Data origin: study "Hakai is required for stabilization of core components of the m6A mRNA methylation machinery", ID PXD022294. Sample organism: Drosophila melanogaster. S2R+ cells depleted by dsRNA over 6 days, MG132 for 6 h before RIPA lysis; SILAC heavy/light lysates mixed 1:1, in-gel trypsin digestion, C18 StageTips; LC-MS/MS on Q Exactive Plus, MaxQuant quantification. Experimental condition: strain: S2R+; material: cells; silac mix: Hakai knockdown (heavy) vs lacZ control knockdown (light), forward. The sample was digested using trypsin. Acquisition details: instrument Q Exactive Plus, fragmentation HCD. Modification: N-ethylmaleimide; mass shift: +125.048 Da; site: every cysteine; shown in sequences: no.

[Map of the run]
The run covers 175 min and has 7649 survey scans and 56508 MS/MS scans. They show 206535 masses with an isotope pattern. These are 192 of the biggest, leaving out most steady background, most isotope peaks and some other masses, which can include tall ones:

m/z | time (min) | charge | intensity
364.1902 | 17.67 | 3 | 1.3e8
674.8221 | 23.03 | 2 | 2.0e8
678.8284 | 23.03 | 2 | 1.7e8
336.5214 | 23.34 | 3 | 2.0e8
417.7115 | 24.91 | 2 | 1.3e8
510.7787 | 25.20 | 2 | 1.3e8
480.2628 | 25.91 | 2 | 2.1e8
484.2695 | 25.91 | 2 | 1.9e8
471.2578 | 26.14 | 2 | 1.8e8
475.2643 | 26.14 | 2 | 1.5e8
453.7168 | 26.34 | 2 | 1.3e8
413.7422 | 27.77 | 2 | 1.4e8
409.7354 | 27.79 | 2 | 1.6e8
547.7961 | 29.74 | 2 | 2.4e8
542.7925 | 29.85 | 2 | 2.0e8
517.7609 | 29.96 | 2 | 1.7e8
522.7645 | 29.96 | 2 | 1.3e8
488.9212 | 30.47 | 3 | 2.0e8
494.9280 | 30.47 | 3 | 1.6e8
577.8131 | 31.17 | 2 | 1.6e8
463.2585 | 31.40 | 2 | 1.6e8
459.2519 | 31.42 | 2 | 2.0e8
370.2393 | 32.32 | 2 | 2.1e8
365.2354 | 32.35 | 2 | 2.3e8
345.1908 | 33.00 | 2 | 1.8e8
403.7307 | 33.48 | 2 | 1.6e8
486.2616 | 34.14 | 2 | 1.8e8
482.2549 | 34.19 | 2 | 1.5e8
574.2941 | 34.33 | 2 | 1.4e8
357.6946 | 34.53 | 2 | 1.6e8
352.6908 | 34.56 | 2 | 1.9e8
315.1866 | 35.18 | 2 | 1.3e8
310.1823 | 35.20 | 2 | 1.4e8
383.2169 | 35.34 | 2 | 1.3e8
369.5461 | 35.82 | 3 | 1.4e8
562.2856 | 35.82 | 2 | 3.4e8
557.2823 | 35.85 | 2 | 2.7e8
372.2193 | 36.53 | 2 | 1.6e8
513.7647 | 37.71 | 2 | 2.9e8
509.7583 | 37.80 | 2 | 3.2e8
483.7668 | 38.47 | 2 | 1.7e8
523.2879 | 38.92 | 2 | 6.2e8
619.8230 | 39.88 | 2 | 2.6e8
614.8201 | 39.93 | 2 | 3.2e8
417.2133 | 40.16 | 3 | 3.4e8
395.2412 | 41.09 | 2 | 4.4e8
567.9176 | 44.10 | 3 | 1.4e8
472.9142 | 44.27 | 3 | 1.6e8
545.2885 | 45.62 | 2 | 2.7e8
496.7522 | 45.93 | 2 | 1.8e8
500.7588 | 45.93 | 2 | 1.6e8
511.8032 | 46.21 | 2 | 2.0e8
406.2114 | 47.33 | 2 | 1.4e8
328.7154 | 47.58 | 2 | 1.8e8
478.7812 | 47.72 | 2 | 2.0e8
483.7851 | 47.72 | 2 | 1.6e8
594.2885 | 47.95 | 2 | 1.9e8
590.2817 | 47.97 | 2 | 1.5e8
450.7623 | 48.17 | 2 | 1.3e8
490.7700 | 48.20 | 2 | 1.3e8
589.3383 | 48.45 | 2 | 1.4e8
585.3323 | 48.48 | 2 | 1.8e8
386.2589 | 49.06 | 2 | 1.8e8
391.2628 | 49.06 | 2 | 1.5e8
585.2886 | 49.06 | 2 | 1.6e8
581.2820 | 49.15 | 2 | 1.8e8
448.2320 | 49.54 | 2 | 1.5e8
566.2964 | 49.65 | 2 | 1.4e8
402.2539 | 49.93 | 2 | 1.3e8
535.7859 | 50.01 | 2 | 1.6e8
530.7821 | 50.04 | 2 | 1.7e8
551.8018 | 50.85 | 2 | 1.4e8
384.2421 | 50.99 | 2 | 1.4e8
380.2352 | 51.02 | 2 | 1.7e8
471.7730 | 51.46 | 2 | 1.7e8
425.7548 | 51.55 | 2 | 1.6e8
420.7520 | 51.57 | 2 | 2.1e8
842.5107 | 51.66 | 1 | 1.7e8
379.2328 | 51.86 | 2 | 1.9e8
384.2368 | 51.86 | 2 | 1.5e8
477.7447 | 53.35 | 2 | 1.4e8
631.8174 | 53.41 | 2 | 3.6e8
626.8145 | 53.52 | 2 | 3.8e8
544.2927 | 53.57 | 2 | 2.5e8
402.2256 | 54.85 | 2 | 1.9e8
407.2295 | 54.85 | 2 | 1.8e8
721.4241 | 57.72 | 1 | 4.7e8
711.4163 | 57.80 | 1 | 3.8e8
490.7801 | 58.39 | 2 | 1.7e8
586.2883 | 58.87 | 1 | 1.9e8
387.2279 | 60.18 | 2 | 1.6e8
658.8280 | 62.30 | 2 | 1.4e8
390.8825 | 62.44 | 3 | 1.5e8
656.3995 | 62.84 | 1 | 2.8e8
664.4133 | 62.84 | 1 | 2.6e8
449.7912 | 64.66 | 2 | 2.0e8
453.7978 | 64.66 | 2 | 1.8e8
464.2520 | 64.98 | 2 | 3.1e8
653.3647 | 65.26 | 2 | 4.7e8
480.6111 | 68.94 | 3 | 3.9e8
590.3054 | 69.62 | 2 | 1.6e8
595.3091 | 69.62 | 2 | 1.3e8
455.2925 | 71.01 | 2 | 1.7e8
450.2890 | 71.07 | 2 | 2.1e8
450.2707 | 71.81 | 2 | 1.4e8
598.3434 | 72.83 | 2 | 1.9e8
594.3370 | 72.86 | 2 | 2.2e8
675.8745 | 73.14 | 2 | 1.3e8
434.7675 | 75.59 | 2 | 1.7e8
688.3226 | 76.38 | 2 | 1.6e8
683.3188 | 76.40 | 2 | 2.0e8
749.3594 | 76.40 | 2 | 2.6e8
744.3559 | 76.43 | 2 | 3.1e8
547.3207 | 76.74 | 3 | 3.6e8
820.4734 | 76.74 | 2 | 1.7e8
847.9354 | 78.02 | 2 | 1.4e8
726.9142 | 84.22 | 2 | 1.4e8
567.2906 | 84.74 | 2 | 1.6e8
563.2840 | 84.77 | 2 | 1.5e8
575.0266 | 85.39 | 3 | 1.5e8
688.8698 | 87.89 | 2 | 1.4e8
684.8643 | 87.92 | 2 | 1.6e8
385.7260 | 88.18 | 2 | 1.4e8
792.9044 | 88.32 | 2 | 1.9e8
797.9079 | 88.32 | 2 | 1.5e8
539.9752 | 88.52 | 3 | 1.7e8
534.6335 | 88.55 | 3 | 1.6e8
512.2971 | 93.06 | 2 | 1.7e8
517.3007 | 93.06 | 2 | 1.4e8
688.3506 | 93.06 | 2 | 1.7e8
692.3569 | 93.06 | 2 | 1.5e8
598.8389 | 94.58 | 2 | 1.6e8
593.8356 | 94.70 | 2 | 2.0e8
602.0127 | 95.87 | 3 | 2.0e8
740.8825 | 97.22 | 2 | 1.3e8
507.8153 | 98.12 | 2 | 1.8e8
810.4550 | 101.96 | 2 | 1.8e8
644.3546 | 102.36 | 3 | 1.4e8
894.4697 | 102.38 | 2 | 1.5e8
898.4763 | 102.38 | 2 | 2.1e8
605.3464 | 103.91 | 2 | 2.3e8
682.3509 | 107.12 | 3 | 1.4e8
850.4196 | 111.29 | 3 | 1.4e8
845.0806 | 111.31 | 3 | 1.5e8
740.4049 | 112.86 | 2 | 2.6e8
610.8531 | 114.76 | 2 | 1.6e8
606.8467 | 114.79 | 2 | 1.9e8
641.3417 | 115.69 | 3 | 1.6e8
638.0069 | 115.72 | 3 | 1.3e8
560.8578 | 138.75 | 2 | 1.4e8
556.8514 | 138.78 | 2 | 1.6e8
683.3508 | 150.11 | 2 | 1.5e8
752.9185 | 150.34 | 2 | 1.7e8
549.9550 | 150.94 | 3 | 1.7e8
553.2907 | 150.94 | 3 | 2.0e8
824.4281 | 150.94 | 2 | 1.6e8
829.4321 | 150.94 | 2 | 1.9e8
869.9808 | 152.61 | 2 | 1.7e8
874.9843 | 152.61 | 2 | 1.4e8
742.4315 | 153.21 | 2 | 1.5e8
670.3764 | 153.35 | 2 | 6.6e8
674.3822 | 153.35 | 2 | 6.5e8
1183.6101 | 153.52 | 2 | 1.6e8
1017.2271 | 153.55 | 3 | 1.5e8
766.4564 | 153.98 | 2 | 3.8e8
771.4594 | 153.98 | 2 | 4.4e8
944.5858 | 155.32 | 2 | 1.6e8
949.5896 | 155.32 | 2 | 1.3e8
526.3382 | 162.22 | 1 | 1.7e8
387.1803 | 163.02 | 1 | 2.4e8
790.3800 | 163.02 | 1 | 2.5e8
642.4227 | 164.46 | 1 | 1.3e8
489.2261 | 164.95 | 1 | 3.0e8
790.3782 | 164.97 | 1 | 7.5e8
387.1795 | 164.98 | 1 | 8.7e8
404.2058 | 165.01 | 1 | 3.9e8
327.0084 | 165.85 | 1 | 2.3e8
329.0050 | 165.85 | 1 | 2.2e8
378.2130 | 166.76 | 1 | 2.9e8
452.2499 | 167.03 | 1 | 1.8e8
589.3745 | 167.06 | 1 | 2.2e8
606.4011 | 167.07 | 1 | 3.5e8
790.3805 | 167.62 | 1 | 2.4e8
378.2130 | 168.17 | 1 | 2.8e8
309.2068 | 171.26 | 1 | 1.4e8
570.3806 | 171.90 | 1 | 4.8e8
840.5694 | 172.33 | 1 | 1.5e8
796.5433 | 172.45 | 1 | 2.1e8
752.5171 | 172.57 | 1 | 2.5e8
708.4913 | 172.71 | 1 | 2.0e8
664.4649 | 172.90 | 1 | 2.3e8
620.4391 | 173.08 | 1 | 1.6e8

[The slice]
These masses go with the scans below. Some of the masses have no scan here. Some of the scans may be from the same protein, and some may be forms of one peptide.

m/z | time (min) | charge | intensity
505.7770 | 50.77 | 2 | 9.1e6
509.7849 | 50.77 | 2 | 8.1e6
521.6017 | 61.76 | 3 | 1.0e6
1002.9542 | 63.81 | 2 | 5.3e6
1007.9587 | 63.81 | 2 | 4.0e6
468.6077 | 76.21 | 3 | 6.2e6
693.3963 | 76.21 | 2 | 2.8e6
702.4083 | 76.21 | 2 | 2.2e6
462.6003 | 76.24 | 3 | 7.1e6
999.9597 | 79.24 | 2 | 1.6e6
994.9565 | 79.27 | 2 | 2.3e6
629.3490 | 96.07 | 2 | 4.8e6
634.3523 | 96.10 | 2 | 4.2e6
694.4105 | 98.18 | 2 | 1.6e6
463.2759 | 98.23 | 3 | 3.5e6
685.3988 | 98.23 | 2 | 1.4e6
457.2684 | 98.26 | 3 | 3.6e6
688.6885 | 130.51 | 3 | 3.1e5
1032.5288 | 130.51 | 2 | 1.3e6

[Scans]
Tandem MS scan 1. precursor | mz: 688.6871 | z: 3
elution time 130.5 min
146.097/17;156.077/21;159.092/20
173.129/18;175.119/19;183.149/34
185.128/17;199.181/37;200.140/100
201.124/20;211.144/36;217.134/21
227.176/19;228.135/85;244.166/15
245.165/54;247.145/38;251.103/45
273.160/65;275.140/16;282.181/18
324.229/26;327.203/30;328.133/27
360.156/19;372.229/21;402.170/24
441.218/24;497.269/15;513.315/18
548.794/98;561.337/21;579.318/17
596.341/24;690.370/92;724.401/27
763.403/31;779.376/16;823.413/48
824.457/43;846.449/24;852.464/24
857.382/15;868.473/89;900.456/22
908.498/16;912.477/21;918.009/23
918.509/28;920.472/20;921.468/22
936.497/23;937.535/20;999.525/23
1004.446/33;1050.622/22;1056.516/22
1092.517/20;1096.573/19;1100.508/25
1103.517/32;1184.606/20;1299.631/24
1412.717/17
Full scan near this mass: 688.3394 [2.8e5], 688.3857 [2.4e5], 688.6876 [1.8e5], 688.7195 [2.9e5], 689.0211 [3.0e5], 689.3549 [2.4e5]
Peak identities: 823.413 b6; 724.401 y6; 936.497 b7; 912.477 y8; 561.337 y5; 372.229 y3-NH3; 175.119 y1; 908.498 a7
Top candidate: CRPDLLISESTYATTIR
Estimated probability: 90%
Source protein: Integrator complex subunit 11 (IntS11, Q9VAH9)

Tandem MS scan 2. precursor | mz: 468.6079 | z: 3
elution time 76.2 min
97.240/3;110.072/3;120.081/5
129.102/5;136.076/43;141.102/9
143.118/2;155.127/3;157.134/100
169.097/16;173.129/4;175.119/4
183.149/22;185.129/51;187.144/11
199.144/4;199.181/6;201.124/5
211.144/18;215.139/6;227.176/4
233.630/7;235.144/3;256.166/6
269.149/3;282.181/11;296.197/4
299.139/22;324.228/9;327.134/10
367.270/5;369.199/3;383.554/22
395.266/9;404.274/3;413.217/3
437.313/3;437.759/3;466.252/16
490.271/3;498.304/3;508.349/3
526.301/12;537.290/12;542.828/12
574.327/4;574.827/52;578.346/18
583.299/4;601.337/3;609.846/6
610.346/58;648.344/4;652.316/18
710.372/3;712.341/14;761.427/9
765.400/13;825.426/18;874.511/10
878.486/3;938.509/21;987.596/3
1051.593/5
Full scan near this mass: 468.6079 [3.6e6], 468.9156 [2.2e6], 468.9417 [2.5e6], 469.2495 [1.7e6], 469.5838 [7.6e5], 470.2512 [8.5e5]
Peak identities: 157.134 a2; 610.346 y10^2; 574.827 y9^2; 185.129 b2; 383.554 y9^3; 183.149 int PI-CO; 938.509 y7; 211.144 int PI; 578.346 y10-CH4SO^2; 825.426 y6; 169.097 int AP; 712.341 y5; 542.828 y9-CH4SO^2; 526.301 y8^2; 282.181 int IAP; 874.511 y7-CH4SO; 324.228 int PIL; 761.427 y6-CH4SO; 395.266 int IAPI; 141.102 int AP-CO; 199.181 int IL-CO; 256.166 b3; 1051.593 y8; 227.176 int IL; 583.299 y4; 648.344 y5-CH4SO; 413.217 y6^2; 987.596 y8-CH4SO; 601.337 y10-H2O^2; 437.313 int PILL; 404.274 y3-CH4SO; 155.127 y1
Top candidate: AIAPILLEDM(ox)R(+10)K(+8)
Estimated probability: 99%
Source protein: Integrator complex subunit 11 (IntS11, Q9VAH9)

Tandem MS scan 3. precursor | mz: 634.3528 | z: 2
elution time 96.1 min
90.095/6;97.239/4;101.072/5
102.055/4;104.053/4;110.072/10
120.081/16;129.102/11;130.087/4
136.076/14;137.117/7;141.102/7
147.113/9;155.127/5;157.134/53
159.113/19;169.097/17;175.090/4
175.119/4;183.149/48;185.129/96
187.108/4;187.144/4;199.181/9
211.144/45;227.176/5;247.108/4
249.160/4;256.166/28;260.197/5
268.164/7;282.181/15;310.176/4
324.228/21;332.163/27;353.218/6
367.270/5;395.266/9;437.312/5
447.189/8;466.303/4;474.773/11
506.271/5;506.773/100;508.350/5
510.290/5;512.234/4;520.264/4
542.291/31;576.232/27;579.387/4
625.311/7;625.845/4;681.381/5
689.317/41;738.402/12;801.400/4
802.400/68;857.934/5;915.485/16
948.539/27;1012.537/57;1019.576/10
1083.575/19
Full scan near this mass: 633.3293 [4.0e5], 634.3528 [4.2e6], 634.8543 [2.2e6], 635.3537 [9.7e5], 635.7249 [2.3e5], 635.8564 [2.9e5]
Compared with scan 2, this peptide measures about 136.11 Da lighter. The peaks in common include that scan's b2 and b3. Shifted by that mass: scan 2's y4 to 447.189 (y3 here), y5 to 576.232 (y4 here), y6 to 689.317 (y5 here), y7 to 802.400 (y6 here), y8 to 915.485 (y7 here).
Peak identities: 506.773 y8^2; 185.129 b2; 802.400 y6; 1012.537 y8; 157.134 a2; 183.149 int PI-CO; 211.144 int PI; 689.317 y5; 542.291 y9^2; 256.166 b3; 576.232 y4; 948.539 y8-CH4SO; 332.163 y2; 324.228 int PIL; 1083.575 b10; 169.097 int AP; 915.485 y7; 282.181 int IAP; 738.402 y6-CH4SO; 474.773 y8-CH4SO^2; 1019.576 y9-CH4SO; 199.181 int IL-CO; 395.266 int IAPI; 447.189 y3; 268.164 y2-CH4SO; 141.102 int AP-CO; 353.218 b4; 681.381 int PILLED; 227.176 int IL; 437.312 int PILL; 510.290 y9-CH4SO^2; 104.053 imm M; 579.387 b6; 102.055 imm E; 466.303 b5; 512.234 y4-CH4SO
Top candidate: AIAPILLEDM(ox)R(+10)
Estimated probability: 99%
Source protein: Integrator complex subunit 11 (IntS11, Q9VAH9)

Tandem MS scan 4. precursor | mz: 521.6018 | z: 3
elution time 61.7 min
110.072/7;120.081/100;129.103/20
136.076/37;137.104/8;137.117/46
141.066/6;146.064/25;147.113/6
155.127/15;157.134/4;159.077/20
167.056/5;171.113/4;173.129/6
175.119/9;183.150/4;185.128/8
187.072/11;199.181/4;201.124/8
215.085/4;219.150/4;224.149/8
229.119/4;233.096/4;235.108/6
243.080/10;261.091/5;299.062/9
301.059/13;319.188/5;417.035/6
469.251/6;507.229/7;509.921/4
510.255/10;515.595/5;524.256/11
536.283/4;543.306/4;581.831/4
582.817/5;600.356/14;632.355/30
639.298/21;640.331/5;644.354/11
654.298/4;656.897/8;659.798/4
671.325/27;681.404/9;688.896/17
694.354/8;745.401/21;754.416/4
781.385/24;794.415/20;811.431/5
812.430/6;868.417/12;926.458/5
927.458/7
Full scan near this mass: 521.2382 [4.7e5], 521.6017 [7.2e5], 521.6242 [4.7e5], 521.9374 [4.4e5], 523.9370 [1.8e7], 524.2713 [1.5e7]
Peak identities: 120.081 imm F; 137.117 y1-H2O; 671.325 b6; 745.401 y6; 155.127 y1; 524.256 b5; 644.354 y5; 681.404 y6-CH4SO; 507.229 b5-NH3; 515.595 parent-H2O^3; 654.298 b6-NH3; 543.306 y4
Top candidate: K(+8)GESNFFTTQM(ox)IK(+8)
Estimated probability: 99%
Source protein: Integrator complex subunit 11 (IntS11, Q9VAH9)

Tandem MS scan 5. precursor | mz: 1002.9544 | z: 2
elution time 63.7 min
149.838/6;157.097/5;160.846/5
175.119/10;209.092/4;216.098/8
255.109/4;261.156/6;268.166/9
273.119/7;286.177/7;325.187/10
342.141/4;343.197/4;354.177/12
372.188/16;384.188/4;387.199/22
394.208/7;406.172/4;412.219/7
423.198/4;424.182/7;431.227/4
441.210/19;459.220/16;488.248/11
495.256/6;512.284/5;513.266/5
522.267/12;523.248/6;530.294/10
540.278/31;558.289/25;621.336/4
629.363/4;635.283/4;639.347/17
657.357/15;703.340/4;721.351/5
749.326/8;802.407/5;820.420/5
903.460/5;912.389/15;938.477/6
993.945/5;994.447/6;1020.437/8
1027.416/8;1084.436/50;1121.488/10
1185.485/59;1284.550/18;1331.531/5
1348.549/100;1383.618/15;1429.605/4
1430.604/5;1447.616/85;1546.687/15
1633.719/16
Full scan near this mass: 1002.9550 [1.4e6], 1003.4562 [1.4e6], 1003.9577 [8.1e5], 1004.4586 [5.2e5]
Peak identities: 1348.549 y11; 1447.616 y12; 1185.485 y10; 1084.436 y9; 540.278 b6-H2O; 558.289 b6; 387.199 y3; 441.210 b5-H2O; 1284.550 y11-CH4SO; 639.347 b7-H2O; 459.220 b5; 372.188 b4; 1633.719 y14; 1383.618 y12-CH4SO; 912.389 y7; 657.357 b7; 1546.687 y13; 354.177 b4-H2O; 488.248 y4; 175.119 y1; 1121.488 y10-CH4SO; 530.294 a6; 268.166 int SVV-H2O; 216.098 int SQ; 1027.416 y8; 1020.437 y9-CH4SO; 749.326 y6; 273.119 y2-NH3; 286.177 int SVV; 994.447 parent-NH3^2; 820.420 b8; 903.460 b9-H2O; 802.407 b8-H2O; 1331.531 y11-NH3; 1430.604 y12-H2O iso1; 157.097 b2; 993.945 parent-H2O^2; 629.363 a7; 1429.605 y12-H2O; 431.227 a5; 635.283 y5
Top candidate: VGSQSVVYTGDYNM(ox)TPDR
Estimated probability: 99%
Source protein: Integrator complex subunit 11 (IntS11, Q9VAH9)

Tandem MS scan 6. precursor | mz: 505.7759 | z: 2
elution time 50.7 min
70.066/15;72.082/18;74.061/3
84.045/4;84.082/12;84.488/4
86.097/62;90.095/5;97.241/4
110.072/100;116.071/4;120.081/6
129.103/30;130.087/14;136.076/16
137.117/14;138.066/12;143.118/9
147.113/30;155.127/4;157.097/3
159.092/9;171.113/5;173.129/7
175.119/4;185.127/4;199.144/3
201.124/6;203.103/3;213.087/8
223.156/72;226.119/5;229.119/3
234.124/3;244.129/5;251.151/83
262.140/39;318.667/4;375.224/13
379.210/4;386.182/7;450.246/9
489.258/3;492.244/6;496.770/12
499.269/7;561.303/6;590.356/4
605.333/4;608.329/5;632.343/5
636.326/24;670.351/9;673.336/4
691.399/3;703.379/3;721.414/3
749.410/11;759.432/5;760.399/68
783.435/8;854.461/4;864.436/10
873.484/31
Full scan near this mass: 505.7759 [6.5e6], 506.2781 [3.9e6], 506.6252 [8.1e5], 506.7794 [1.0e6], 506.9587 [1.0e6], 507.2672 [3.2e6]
Peak identities: 110.072 imm H; 251.151 b2; 223.156 a2; 760.399 y7; 86.097 imm L/I; 262.140 y2; 873.484 y8; 129.103 y1-H2O; 147.113 y1; 636.326 b6; 130.087 y1-NH3; 375.224 y3; 84.082 imm K-NH3; 496.770 parent-H2O^2; 749.410 b7; 864.436 b8; 450.246 b5; 159.092 imm W; 143.118 int LG-CO; 386.182 int GAAW; 201.124 int ID-CO; 561.303 y4; 244.129 y2-H2O; 608.329 a6; 171.113 int LG; 632.343 y5; 318.667 b6^2; 379.210 b4; 721.414 a7; 703.379 y6; 229.119 int ID
Top candidate: HLGAAWIDK
Estimated probability: 99%
Source protein: Integrator complex subunit 11 (IntS11, Q9VAH9)

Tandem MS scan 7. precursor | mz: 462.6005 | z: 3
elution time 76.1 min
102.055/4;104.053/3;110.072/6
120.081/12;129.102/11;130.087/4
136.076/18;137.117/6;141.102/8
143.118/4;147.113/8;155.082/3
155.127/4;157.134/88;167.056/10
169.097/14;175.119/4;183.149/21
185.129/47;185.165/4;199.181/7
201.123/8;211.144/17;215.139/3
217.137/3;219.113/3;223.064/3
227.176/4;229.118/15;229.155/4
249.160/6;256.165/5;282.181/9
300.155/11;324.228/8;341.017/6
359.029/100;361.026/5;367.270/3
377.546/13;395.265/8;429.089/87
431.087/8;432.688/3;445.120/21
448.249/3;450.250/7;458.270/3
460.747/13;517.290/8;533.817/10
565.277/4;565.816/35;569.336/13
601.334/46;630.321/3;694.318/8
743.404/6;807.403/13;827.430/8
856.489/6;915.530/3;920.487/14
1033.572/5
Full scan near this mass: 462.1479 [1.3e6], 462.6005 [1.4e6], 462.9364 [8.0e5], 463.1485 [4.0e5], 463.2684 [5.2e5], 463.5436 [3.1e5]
Compared with scan 2, this peptide measures about 18.02 Da lighter. Recurring here: that scan's b2 and b3. Shifted by that mass: scan 2's y4 to 565.277, y5 to 694.318, y6 to 807.403, y7 to 920.487, y8 to 1033.572.
Peak identities: 157.134 a2; 185.129 b2; 601.334 y10^2; 565.816 y9^2; 920.487 y7; 460.747 y7^2; 569.336 y10-CH4SO^2; 377.546 y9^3; 807.403 y6; 129.102 y1-H2O; 533.817 y9-CH4SO^2; 282.181 int IAP; 147.113 y1; 395.265 int IAPI; 517.290 y8^2; 694.318 y5; 324.228 int PIL; 450.250 y3; 856.489 y7-CH4SO; 743.404 y6-CH4SO; 256.165 b3; 1033.572 y8; 130.087 y1-NH3; 565.277 y4; 102.055 imm E; 630.321 y5-CH4SO; 104.053 imm M
Top candidate: AIAPILLEDM(ox)RK
Estimated probability: 99%
Source protein: Integrator complex subunit 11 (IntS11, Q9VAH9)

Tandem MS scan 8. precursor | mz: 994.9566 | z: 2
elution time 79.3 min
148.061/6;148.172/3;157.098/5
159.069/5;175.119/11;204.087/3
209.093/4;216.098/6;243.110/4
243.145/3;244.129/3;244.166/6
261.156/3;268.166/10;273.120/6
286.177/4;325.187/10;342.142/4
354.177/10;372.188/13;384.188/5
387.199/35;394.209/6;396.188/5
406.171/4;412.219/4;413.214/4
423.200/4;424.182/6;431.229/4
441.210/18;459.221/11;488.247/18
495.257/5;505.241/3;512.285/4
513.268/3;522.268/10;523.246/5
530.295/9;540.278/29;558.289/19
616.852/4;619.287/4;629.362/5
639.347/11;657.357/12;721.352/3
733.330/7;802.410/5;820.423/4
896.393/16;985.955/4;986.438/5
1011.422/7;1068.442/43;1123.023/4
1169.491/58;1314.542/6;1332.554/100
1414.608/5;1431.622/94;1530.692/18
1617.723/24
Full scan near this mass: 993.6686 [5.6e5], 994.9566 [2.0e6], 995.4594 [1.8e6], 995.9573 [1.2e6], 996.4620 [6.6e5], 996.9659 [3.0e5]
Compared with scan 5, this peptide measures about 16.00 Da lighter. The peaks in common include scan 5's b4, b5, b6, b7, b8, y1, y3 and y4. Moved by the same mass: that scan's y5 to 619.287, y6 to 733.330, y7 to 896.393, y8 to 1011.422, y9 to 1068.442.
Peak identities: 1332.554 y11; 1431.622 y12; 1169.491 y10; 1068.442 y9; 387.199 y3; 540.278 b6-H2O; 1617.723 y14; 558.289 b6; 441.210 b5-H2O; 1530.692 y13; 488.247 y4; 896.393 y7; 372.188 b4; 657.357 b7; 639.347 b7-H2O; 459.221 b5; 175.119 y1; 268.166 int SVV-H2O; 354.177 b4-H2O; 530.295 a6; 1011.422 y8; 733.330 y6; 216.098 int SQ; 273.120 y2-NH3; 1314.542 y11-H2O; 802.410 b8-H2O; 629.362 a7; 157.098 b2; 1414.608 y12-NH3; 986.438 parent-NH3^2; 619.287 y5; 431.229 a5; 286.177 int SVV; 820.423 b8; 985.955 parent-H2O^2; 244.129 b3
Top candidate: VGSQSVVYTGDYNMTPDR
Estimated probability: 99%
Source protein: Integrator complex subunit 11 (IntS11, Q9VAH9)

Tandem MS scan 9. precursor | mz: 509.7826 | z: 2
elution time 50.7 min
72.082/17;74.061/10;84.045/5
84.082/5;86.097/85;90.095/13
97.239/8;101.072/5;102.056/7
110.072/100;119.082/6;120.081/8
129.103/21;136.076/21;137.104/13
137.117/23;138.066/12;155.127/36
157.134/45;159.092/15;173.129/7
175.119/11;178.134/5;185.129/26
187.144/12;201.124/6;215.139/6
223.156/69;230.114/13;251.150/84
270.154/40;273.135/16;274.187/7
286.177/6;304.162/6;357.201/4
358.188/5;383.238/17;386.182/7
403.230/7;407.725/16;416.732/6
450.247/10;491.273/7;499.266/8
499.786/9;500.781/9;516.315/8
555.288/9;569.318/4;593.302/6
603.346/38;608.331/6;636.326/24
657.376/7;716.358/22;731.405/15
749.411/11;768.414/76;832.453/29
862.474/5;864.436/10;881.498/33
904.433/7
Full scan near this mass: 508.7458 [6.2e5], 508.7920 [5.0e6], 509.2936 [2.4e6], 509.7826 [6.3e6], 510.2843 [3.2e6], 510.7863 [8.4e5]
Relative to scan 6, this peptide measures about 8.01 Da heavier. The peaks in common include that scan's b2, b5, b6, b7 and b8. Moved by the same mass: scan 6's y1 to 155.127, y2 to 270.154, y3 to 383.238, y4 to 569.318, y7 to 768.414.
Peak identities: 110.072 imm H; 86.097 imm L/I; 251.150 b2; 768.414 y7; 223.156 a2; 270.154 y2; 155.127 y1; 881.498 y8; 636.326 b6; 137.117 y1-H2O; 383.238 y3; 731.405 b7-H2O; 159.092 imm W; 749.411 b7; 450.247 b5; 864.436 b8; 500.781 parent-H2O^2; 386.182 int GAAW; 608.331 a6; 569.318 y4
Top candidate: HLGAAWIDK(+8)
Estimated probability: 99%
Source protein: Integrator complex subunit 11 (IntS11, Q9VAH9)

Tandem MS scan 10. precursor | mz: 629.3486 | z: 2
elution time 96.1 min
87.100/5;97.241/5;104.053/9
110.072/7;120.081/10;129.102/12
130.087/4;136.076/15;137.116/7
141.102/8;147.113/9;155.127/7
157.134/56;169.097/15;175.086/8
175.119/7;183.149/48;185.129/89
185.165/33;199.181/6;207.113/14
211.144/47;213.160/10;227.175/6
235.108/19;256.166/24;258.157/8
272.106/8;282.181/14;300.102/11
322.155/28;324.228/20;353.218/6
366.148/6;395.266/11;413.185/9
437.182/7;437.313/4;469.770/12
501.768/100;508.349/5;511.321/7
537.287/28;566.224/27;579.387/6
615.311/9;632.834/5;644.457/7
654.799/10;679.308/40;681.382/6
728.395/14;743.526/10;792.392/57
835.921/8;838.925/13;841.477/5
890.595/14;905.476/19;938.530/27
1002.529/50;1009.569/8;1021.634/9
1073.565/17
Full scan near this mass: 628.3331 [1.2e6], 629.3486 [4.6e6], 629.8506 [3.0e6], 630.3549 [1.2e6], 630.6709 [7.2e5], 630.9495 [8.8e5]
Relative to scan 3, the neutral mass is about 10.01 Da lighter. Shared peaks include that scan's b2, b3, b4 and b6. Moved by the same mass: scan 3's y2 to 322.155, y3 to 437.182, y4 to 566.224, y5 to 679.308, y6 to 792.392.
Peak identities: 501.768 y8^2; 185.129 b2; 792.392 y6; 157.134 a2; 1002.529 y8; 183.149 int PI-CO; 211.144 int PI; 679.308 y5; 537.287 y9^2; 322.155 y2; 566.224 y4; 938.530 y8-CH4SO; 256.166 b3; 324.228 int PIL; 905.476 y7; 1073.565 y9; 169.097 int AP; 728.395 y6-CH4SO; 282.181 int IAP; 469.770 y8-CH4SO^2; 395.266 int IAPI; 104.053 imm M; 615.311 y5-CH4SO; 1009.569 y9-CH4SO; 141.102 int AP-CO; 258.157 y2-CH4SO; 437.182 y3; 175.119 y1; 227.175 int IL; 579.387 b6; 199.181 int IL-CO; 353.218 b4; 681.382 int PILLED; 841.477 y7-CH4SO; 437.313 int PILL
Top candidate: AIAPILLEDM(ox)R
Estimated probability: 99%
Source protein: Integrator complex subunit 11 (IntS11, Q9VAH9)

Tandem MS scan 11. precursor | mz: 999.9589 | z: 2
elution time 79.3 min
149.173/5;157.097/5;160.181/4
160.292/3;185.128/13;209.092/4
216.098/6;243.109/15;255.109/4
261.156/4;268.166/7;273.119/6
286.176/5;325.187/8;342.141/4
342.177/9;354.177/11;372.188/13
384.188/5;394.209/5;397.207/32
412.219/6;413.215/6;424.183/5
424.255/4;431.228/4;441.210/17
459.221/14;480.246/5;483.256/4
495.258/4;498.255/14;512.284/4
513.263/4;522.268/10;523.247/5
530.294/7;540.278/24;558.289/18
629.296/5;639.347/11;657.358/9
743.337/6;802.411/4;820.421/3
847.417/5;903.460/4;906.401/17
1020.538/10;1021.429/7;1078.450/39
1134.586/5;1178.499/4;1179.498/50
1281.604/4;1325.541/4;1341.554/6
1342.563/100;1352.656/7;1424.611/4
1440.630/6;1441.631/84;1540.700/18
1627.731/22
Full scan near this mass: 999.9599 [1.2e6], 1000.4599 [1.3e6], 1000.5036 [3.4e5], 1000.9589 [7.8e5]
Relative to scan 8, the neutral mass is about 10.00 Da heavier. Recurring here: scan 8's b2, b4, b5, b6, b7 and b8. Shifted by that mass: scan 8's y1 to 185.128, y3 to 397.207, y4 to 498.255, y5 to 629.296, y6 to 743.337.
Peak identities: 1342.563 y11; 1441.631 y12; 1179.498 y10; 1078.450 y9; 397.207 y3; 540.278 b6-H2O; 1627.731 y14; 1540.700 y13; 558.289 b6; 906.401 y7; 441.210 b5-H2O; 498.255 y4; 459.221 b5; 372.188 b4; 185.128 y1; 639.347 b7-H2O; 354.177 b4-H2O; 657.358 b7; 530.294 a6; 1021.429 y8; 268.166 int SVV-H2O; 273.119 int GSQ; 216.098 int SQ; 743.337 y6; 286.176 int SVV; 629.296 y5; 480.246 y4-H2O; 157.097 b2; 431.228 a5; 903.460 b9-H2O; 1325.541 y11-NH3; 1424.611 y12-NH3; 255.109 int GSQ-H2O; 802.411 b8-H2O; 820.421 b8
Top candidate: VGSQSVVYTGDYNMTPDR(+10)
Estimated probability: 99%
Source protein: Integrator complex subunit 11 (IntS11, Q9VAH9)

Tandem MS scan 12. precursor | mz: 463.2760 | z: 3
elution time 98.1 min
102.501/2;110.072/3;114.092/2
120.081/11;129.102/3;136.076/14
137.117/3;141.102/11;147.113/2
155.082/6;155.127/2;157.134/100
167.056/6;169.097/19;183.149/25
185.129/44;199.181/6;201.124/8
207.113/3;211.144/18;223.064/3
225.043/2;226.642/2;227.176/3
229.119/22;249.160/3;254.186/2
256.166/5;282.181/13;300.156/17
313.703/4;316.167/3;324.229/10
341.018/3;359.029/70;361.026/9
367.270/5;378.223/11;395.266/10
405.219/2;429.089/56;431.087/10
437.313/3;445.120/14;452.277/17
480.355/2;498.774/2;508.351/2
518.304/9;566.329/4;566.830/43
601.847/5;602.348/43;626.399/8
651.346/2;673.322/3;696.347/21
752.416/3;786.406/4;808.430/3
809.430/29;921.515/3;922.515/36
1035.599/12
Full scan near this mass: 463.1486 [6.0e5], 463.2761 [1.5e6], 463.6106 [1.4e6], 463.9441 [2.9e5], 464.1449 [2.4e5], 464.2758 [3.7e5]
Compared with scan 2, this peptide measures about 16.00 Da lighter. Shared peaks include that scan's b2, b3 and y1. Shifted by that mass, divided by the ion's charge: that scan's y5 to 696.347, y6 to 809.430, y6^2 to 405.219, y7 to 922.515, y8 to 1035.599.
Peak identities: 157.134 a2; 185.129 b2; 602.348 y10^2; 566.830 y9^2; 922.515 y7; 809.430 y6; 183.149 int PI-CO; 696.347 y5; 169.097 int AP; 211.144 int PI; 452.277 y3; 282.181 int IAP; 1035.599 y8; 141.102 int AP-CO; 378.223 y9^3; 395.266 int IAPI; 324.229 int PIL; 518.304 y8^2; 199.181 int IL-CO; 256.166 b3; 437.313 int PILL; 227.176 int IL; 137.117 y1-H2O; 405.219 y6^2; 155.127 y1; 226.642 y3^2
Top candidate: AIAPILLEDMR(+10)K(+8)
Estimated probability: 99%
Source protein: Integrator complex subunit 11 (IntS11, Q9VAH9)

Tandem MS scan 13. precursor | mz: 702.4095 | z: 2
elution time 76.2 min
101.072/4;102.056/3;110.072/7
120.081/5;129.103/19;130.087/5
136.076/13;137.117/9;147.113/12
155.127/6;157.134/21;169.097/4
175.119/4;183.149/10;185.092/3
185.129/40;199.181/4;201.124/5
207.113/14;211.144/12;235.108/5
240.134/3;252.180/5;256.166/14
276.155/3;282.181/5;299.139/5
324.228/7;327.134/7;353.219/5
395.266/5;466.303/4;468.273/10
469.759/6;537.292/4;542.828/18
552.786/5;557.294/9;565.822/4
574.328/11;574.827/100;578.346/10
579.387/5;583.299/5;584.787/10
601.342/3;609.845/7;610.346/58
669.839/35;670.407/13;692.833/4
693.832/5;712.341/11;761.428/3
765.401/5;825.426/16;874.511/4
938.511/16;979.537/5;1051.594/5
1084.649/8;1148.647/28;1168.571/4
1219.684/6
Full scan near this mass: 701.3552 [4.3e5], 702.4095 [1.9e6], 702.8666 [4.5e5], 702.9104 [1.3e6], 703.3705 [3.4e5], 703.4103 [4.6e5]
The same neutral mass as scan 2, at another charge and at about the same time. The peaks in common include that scan's y1, y4, y5, y6, y7, y8, y9^2 and y10^2.
Peak identities: 574.827 y9^2; 610.346 y10^2; 185.129 b2; 1148.647 y9; 157.134 a2; 542.828 y9-CH4SO^2; 938.511 y7; 825.426 y6; 256.166 b3; 670.407 parent-CH4SO^2; 211.144 int PI; 712.341 y5; 183.149 int PI-CO; 578.346 y10-CH4SO^2; 468.273 y3; 137.117 y1-H2O; 1084.649 y9-CH4SO; 324.228 int PIL; 469.759 y7^2; 155.127 y1; 1219.684 y10; 282.181 int IAP; 353.219 b4; 579.387 b6; 395.266 int IAPI; 1051.594 y8; 583.299 y4; 565.822 y9-H2O^2; 874.511 y7-CH4SO; 466.303 b5; 169.097 int AP; 761.428 y6-CH4SO; 102.056 imm E; 601.342 y10-H2O^2
Top candidate: AIAPILLEDM(ox)R(+10)K(+8)
Estimated probability: 99%
Source protein: Integrator complex subunit 11 (IntS11, Q9VAH9)

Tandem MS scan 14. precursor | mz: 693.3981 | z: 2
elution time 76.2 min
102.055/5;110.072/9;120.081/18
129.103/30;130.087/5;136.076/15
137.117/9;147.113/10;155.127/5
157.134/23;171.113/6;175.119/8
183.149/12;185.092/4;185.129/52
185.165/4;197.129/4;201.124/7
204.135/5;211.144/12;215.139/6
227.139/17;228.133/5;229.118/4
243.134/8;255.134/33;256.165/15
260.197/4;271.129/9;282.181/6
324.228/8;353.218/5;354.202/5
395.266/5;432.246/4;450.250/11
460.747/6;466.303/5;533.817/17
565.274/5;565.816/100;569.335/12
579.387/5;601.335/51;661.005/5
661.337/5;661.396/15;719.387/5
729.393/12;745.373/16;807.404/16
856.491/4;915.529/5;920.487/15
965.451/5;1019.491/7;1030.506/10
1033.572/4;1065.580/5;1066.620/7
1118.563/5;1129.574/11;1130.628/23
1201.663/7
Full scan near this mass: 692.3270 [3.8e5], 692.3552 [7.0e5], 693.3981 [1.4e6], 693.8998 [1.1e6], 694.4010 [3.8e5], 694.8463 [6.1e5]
Same neutral mass as scan 7, at another charge and at about the same time. Recurring here: that scan's y3, y4, y6, y7, y7^2, y8, y9^2 and y10^2.
Peak identities: 565.816 y9^2; 185.129 b2; 601.335 y10^2; 129.103 y1-H2O; 157.134 a2; 1130.628 y9; 533.817 y9-CH4SO^2; 807.404 y6; 920.487 y7; 661.396 parent-CH4SO^2; 256.165 b3; 569.335 y10-CH4SO^2; 183.149 int PI-CO; 211.144 int PI; 450.250 y3; 147.113 y1; 324.228 int PIL; 243.134 int LE; 1201.663 y10; 1066.620 y9-CH4SO; 215.139 int LE-CO; 460.747 y7^2; 282.181 int IAP; 579.387 b6; 102.055 imm E; 395.266 int IAPI; 130.087 y1-NH3; 353.218 b4; 466.303 b5; 565.274 y4; 856.491 y7-CH4SO; 1033.572 y8
Top candidate: AIAPILLEDM(ox)RK
Estimated probability: 99%
Source protein: Integrator complex subunit 11 (IntS11, Q9VAH9)

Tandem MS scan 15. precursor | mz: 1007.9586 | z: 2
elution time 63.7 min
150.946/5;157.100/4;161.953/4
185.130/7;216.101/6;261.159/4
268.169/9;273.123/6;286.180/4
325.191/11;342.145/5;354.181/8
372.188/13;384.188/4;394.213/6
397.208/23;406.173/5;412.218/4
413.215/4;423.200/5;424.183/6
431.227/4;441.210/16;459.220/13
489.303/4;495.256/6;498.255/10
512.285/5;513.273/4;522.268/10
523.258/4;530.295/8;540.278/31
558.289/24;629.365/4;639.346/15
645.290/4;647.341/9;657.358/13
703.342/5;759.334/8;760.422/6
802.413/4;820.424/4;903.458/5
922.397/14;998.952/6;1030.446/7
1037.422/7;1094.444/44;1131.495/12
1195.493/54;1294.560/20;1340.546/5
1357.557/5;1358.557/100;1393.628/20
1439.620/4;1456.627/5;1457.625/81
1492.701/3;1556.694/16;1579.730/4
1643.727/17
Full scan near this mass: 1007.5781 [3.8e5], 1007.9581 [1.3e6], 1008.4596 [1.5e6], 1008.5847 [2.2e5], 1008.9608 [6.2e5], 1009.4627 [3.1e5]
Against scan 5, the neutral mass is about 10.01 Da heavier. Recurring here: scan 5's b2, b4, b5, b6, b7 and b8. Shifted by that mass: scan 5's y1 to 185.130, y3 to 397.208, y4 to 498.255, y5 to 645.290, y6 to 759.334.
Peak identities: 1358.557 y11; 1457.625 y12; 1195.493 y10; 1094.444 y9; 540.278 b6-H2O; 558.289 b6; 397.208 y3; 1393.628 y12-CH4SO; 1294.560 y11-CH4SO; 1643.727 y14; 1556.694 y13; 441.210 b5-H2O; 639.346 b7-H2O; 922.397 y7; 657.358 b7; 459.220 b5; 372.188 b4; 1131.495 y10-CH4SO; 498.255 y4; 354.181 b4-H2O; 530.295 a6; 759.334 y6; 1030.446 y9-CH4SO; 1037.422 y8; 185.130 y1; 998.952 parent-H2O^2; 903.458 b9-H2O; 1340.546 y11-H2O; 802.413 b8-H2O; 820.424 b8; 1439.620 y12-H2O; 157.100 b2; 645.290 y5; 431.227 a5; 629.365 a7; 1579.730 y14-CH4SO; 1492.701 y13-CH4SO
Top candidate: VGSQSVVYTGDYNM(ox)TPDR(+10)
Estimated probability: 99%
Source protein: Integrator complex subunit 11 (IntS11, Q9VAH9)

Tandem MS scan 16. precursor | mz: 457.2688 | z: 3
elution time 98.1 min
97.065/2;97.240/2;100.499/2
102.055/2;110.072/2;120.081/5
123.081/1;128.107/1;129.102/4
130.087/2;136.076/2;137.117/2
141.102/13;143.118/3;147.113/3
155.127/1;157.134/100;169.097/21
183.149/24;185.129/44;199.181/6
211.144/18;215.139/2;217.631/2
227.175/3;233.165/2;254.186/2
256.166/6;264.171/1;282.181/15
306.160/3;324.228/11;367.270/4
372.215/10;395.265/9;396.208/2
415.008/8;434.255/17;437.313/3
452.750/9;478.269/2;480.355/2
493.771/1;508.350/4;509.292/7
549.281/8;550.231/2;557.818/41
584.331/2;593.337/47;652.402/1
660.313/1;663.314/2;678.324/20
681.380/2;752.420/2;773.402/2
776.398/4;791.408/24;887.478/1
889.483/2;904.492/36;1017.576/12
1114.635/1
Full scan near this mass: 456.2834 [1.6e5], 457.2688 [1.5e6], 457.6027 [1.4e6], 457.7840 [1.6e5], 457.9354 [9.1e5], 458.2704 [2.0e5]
Against scan 7, this peptide measures about 16.00 Da lighter. The peaks in common include that scan's b2, b3 and y1. Shifted by that mass: that scan's y3 to 434.255, y4 to 549.281, y5 to 678.324, y6 to 791.408, y7 to 904.492.
Peak identities: 157.134 a2; 593.337 y10^2; 185.129 b2; 557.818 y9^2; 904.492 y7; 183.149 int PI-CO; 791.408 y6; 169.097 int AP; 678.324 y5; 211.144 int PI; 434.255 y3; 282.181 int IAP; 141.102 int AP-CO; 1017.576 y8; 324.228 int PIL; 372.215 y9^3; 395.265 int IAPI; 452.750 y7^2; 549.281 y4; 509.292 y8^2; 256.166 b3; 199.181 int IL-CO; 129.102 y1-H2O; 227.175 int IL; 437.313 int PILL; 147.113 y1; 217.631 y3^2; 584.331 y10-H2O^2; 396.208 y6^2; 681.380 int PILLED; 130.087 y1-NH3; 102.055 imm E; 773.402 y6-H2O; 1114.635 y9; 660.313 y5-H2O
Top candidate: AIAPILLEDMRK
Estimated probability: 99%
Source protein: Integrator complex subunit 11 (IntS11, Q9VAH9)

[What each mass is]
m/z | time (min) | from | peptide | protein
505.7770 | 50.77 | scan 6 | HLGAAWIDK | IntS11
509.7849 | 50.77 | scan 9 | HLGAAWIDK(+8) | IntS11
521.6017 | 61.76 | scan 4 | K(+8)GESNFFTTQM(ox)IK(+8) | IntS11
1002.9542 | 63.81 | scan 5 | VGSQSVVYTGDYNM(ox)TPDR | IntS11
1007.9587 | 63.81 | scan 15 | VGSQSVVYTGDYNM(ox)TPDR(+10) | IntS11
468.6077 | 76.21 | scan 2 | AIAPILLEDM(ox)R(+10)K(+8) | IntS11
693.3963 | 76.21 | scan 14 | AIAPILLEDM(ox)RK | IntS11
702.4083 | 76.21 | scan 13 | AIAPILLEDM(ox)R(+10)K(+8) | IntS11
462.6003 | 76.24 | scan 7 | AIAPILLEDM(ox)RK | IntS11
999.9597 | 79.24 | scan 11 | VGSQSVVYTGDYNMTPDR(+10) | IntS11
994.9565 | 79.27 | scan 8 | VGSQSVVYTGDYNMTPDR | IntS11
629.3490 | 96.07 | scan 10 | AIAPILLEDM(ox)R | IntS11
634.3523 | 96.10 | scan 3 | AIAPILLEDM(ox)R(+10) | IntS11
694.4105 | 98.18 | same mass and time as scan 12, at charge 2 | AIAPILLEDMR(+10)K(+8) | IntS11
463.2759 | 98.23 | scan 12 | AIAPILLEDMR(+10)K(+8) | IntS11
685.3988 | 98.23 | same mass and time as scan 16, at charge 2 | AIAPILLEDMRK | IntS11
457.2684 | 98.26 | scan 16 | AIAPILLEDMRK | IntS11
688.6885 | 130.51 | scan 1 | CRPDLLISESTYATTIR | IntS11
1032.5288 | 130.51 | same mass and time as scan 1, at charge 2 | CRPDLLISESTYATTIR | IntS11

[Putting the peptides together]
- Scans 1, 2, 3, 4, 5, 6, 7, 8, 9, 10, 11, 12, 13, 14, 15 and 16: 6 peptides of Integrator complex subunit 11 (IntS11, Q9VAH9). These scans cover residues 98-109, 115-127 and 168-211 of its 597 residues.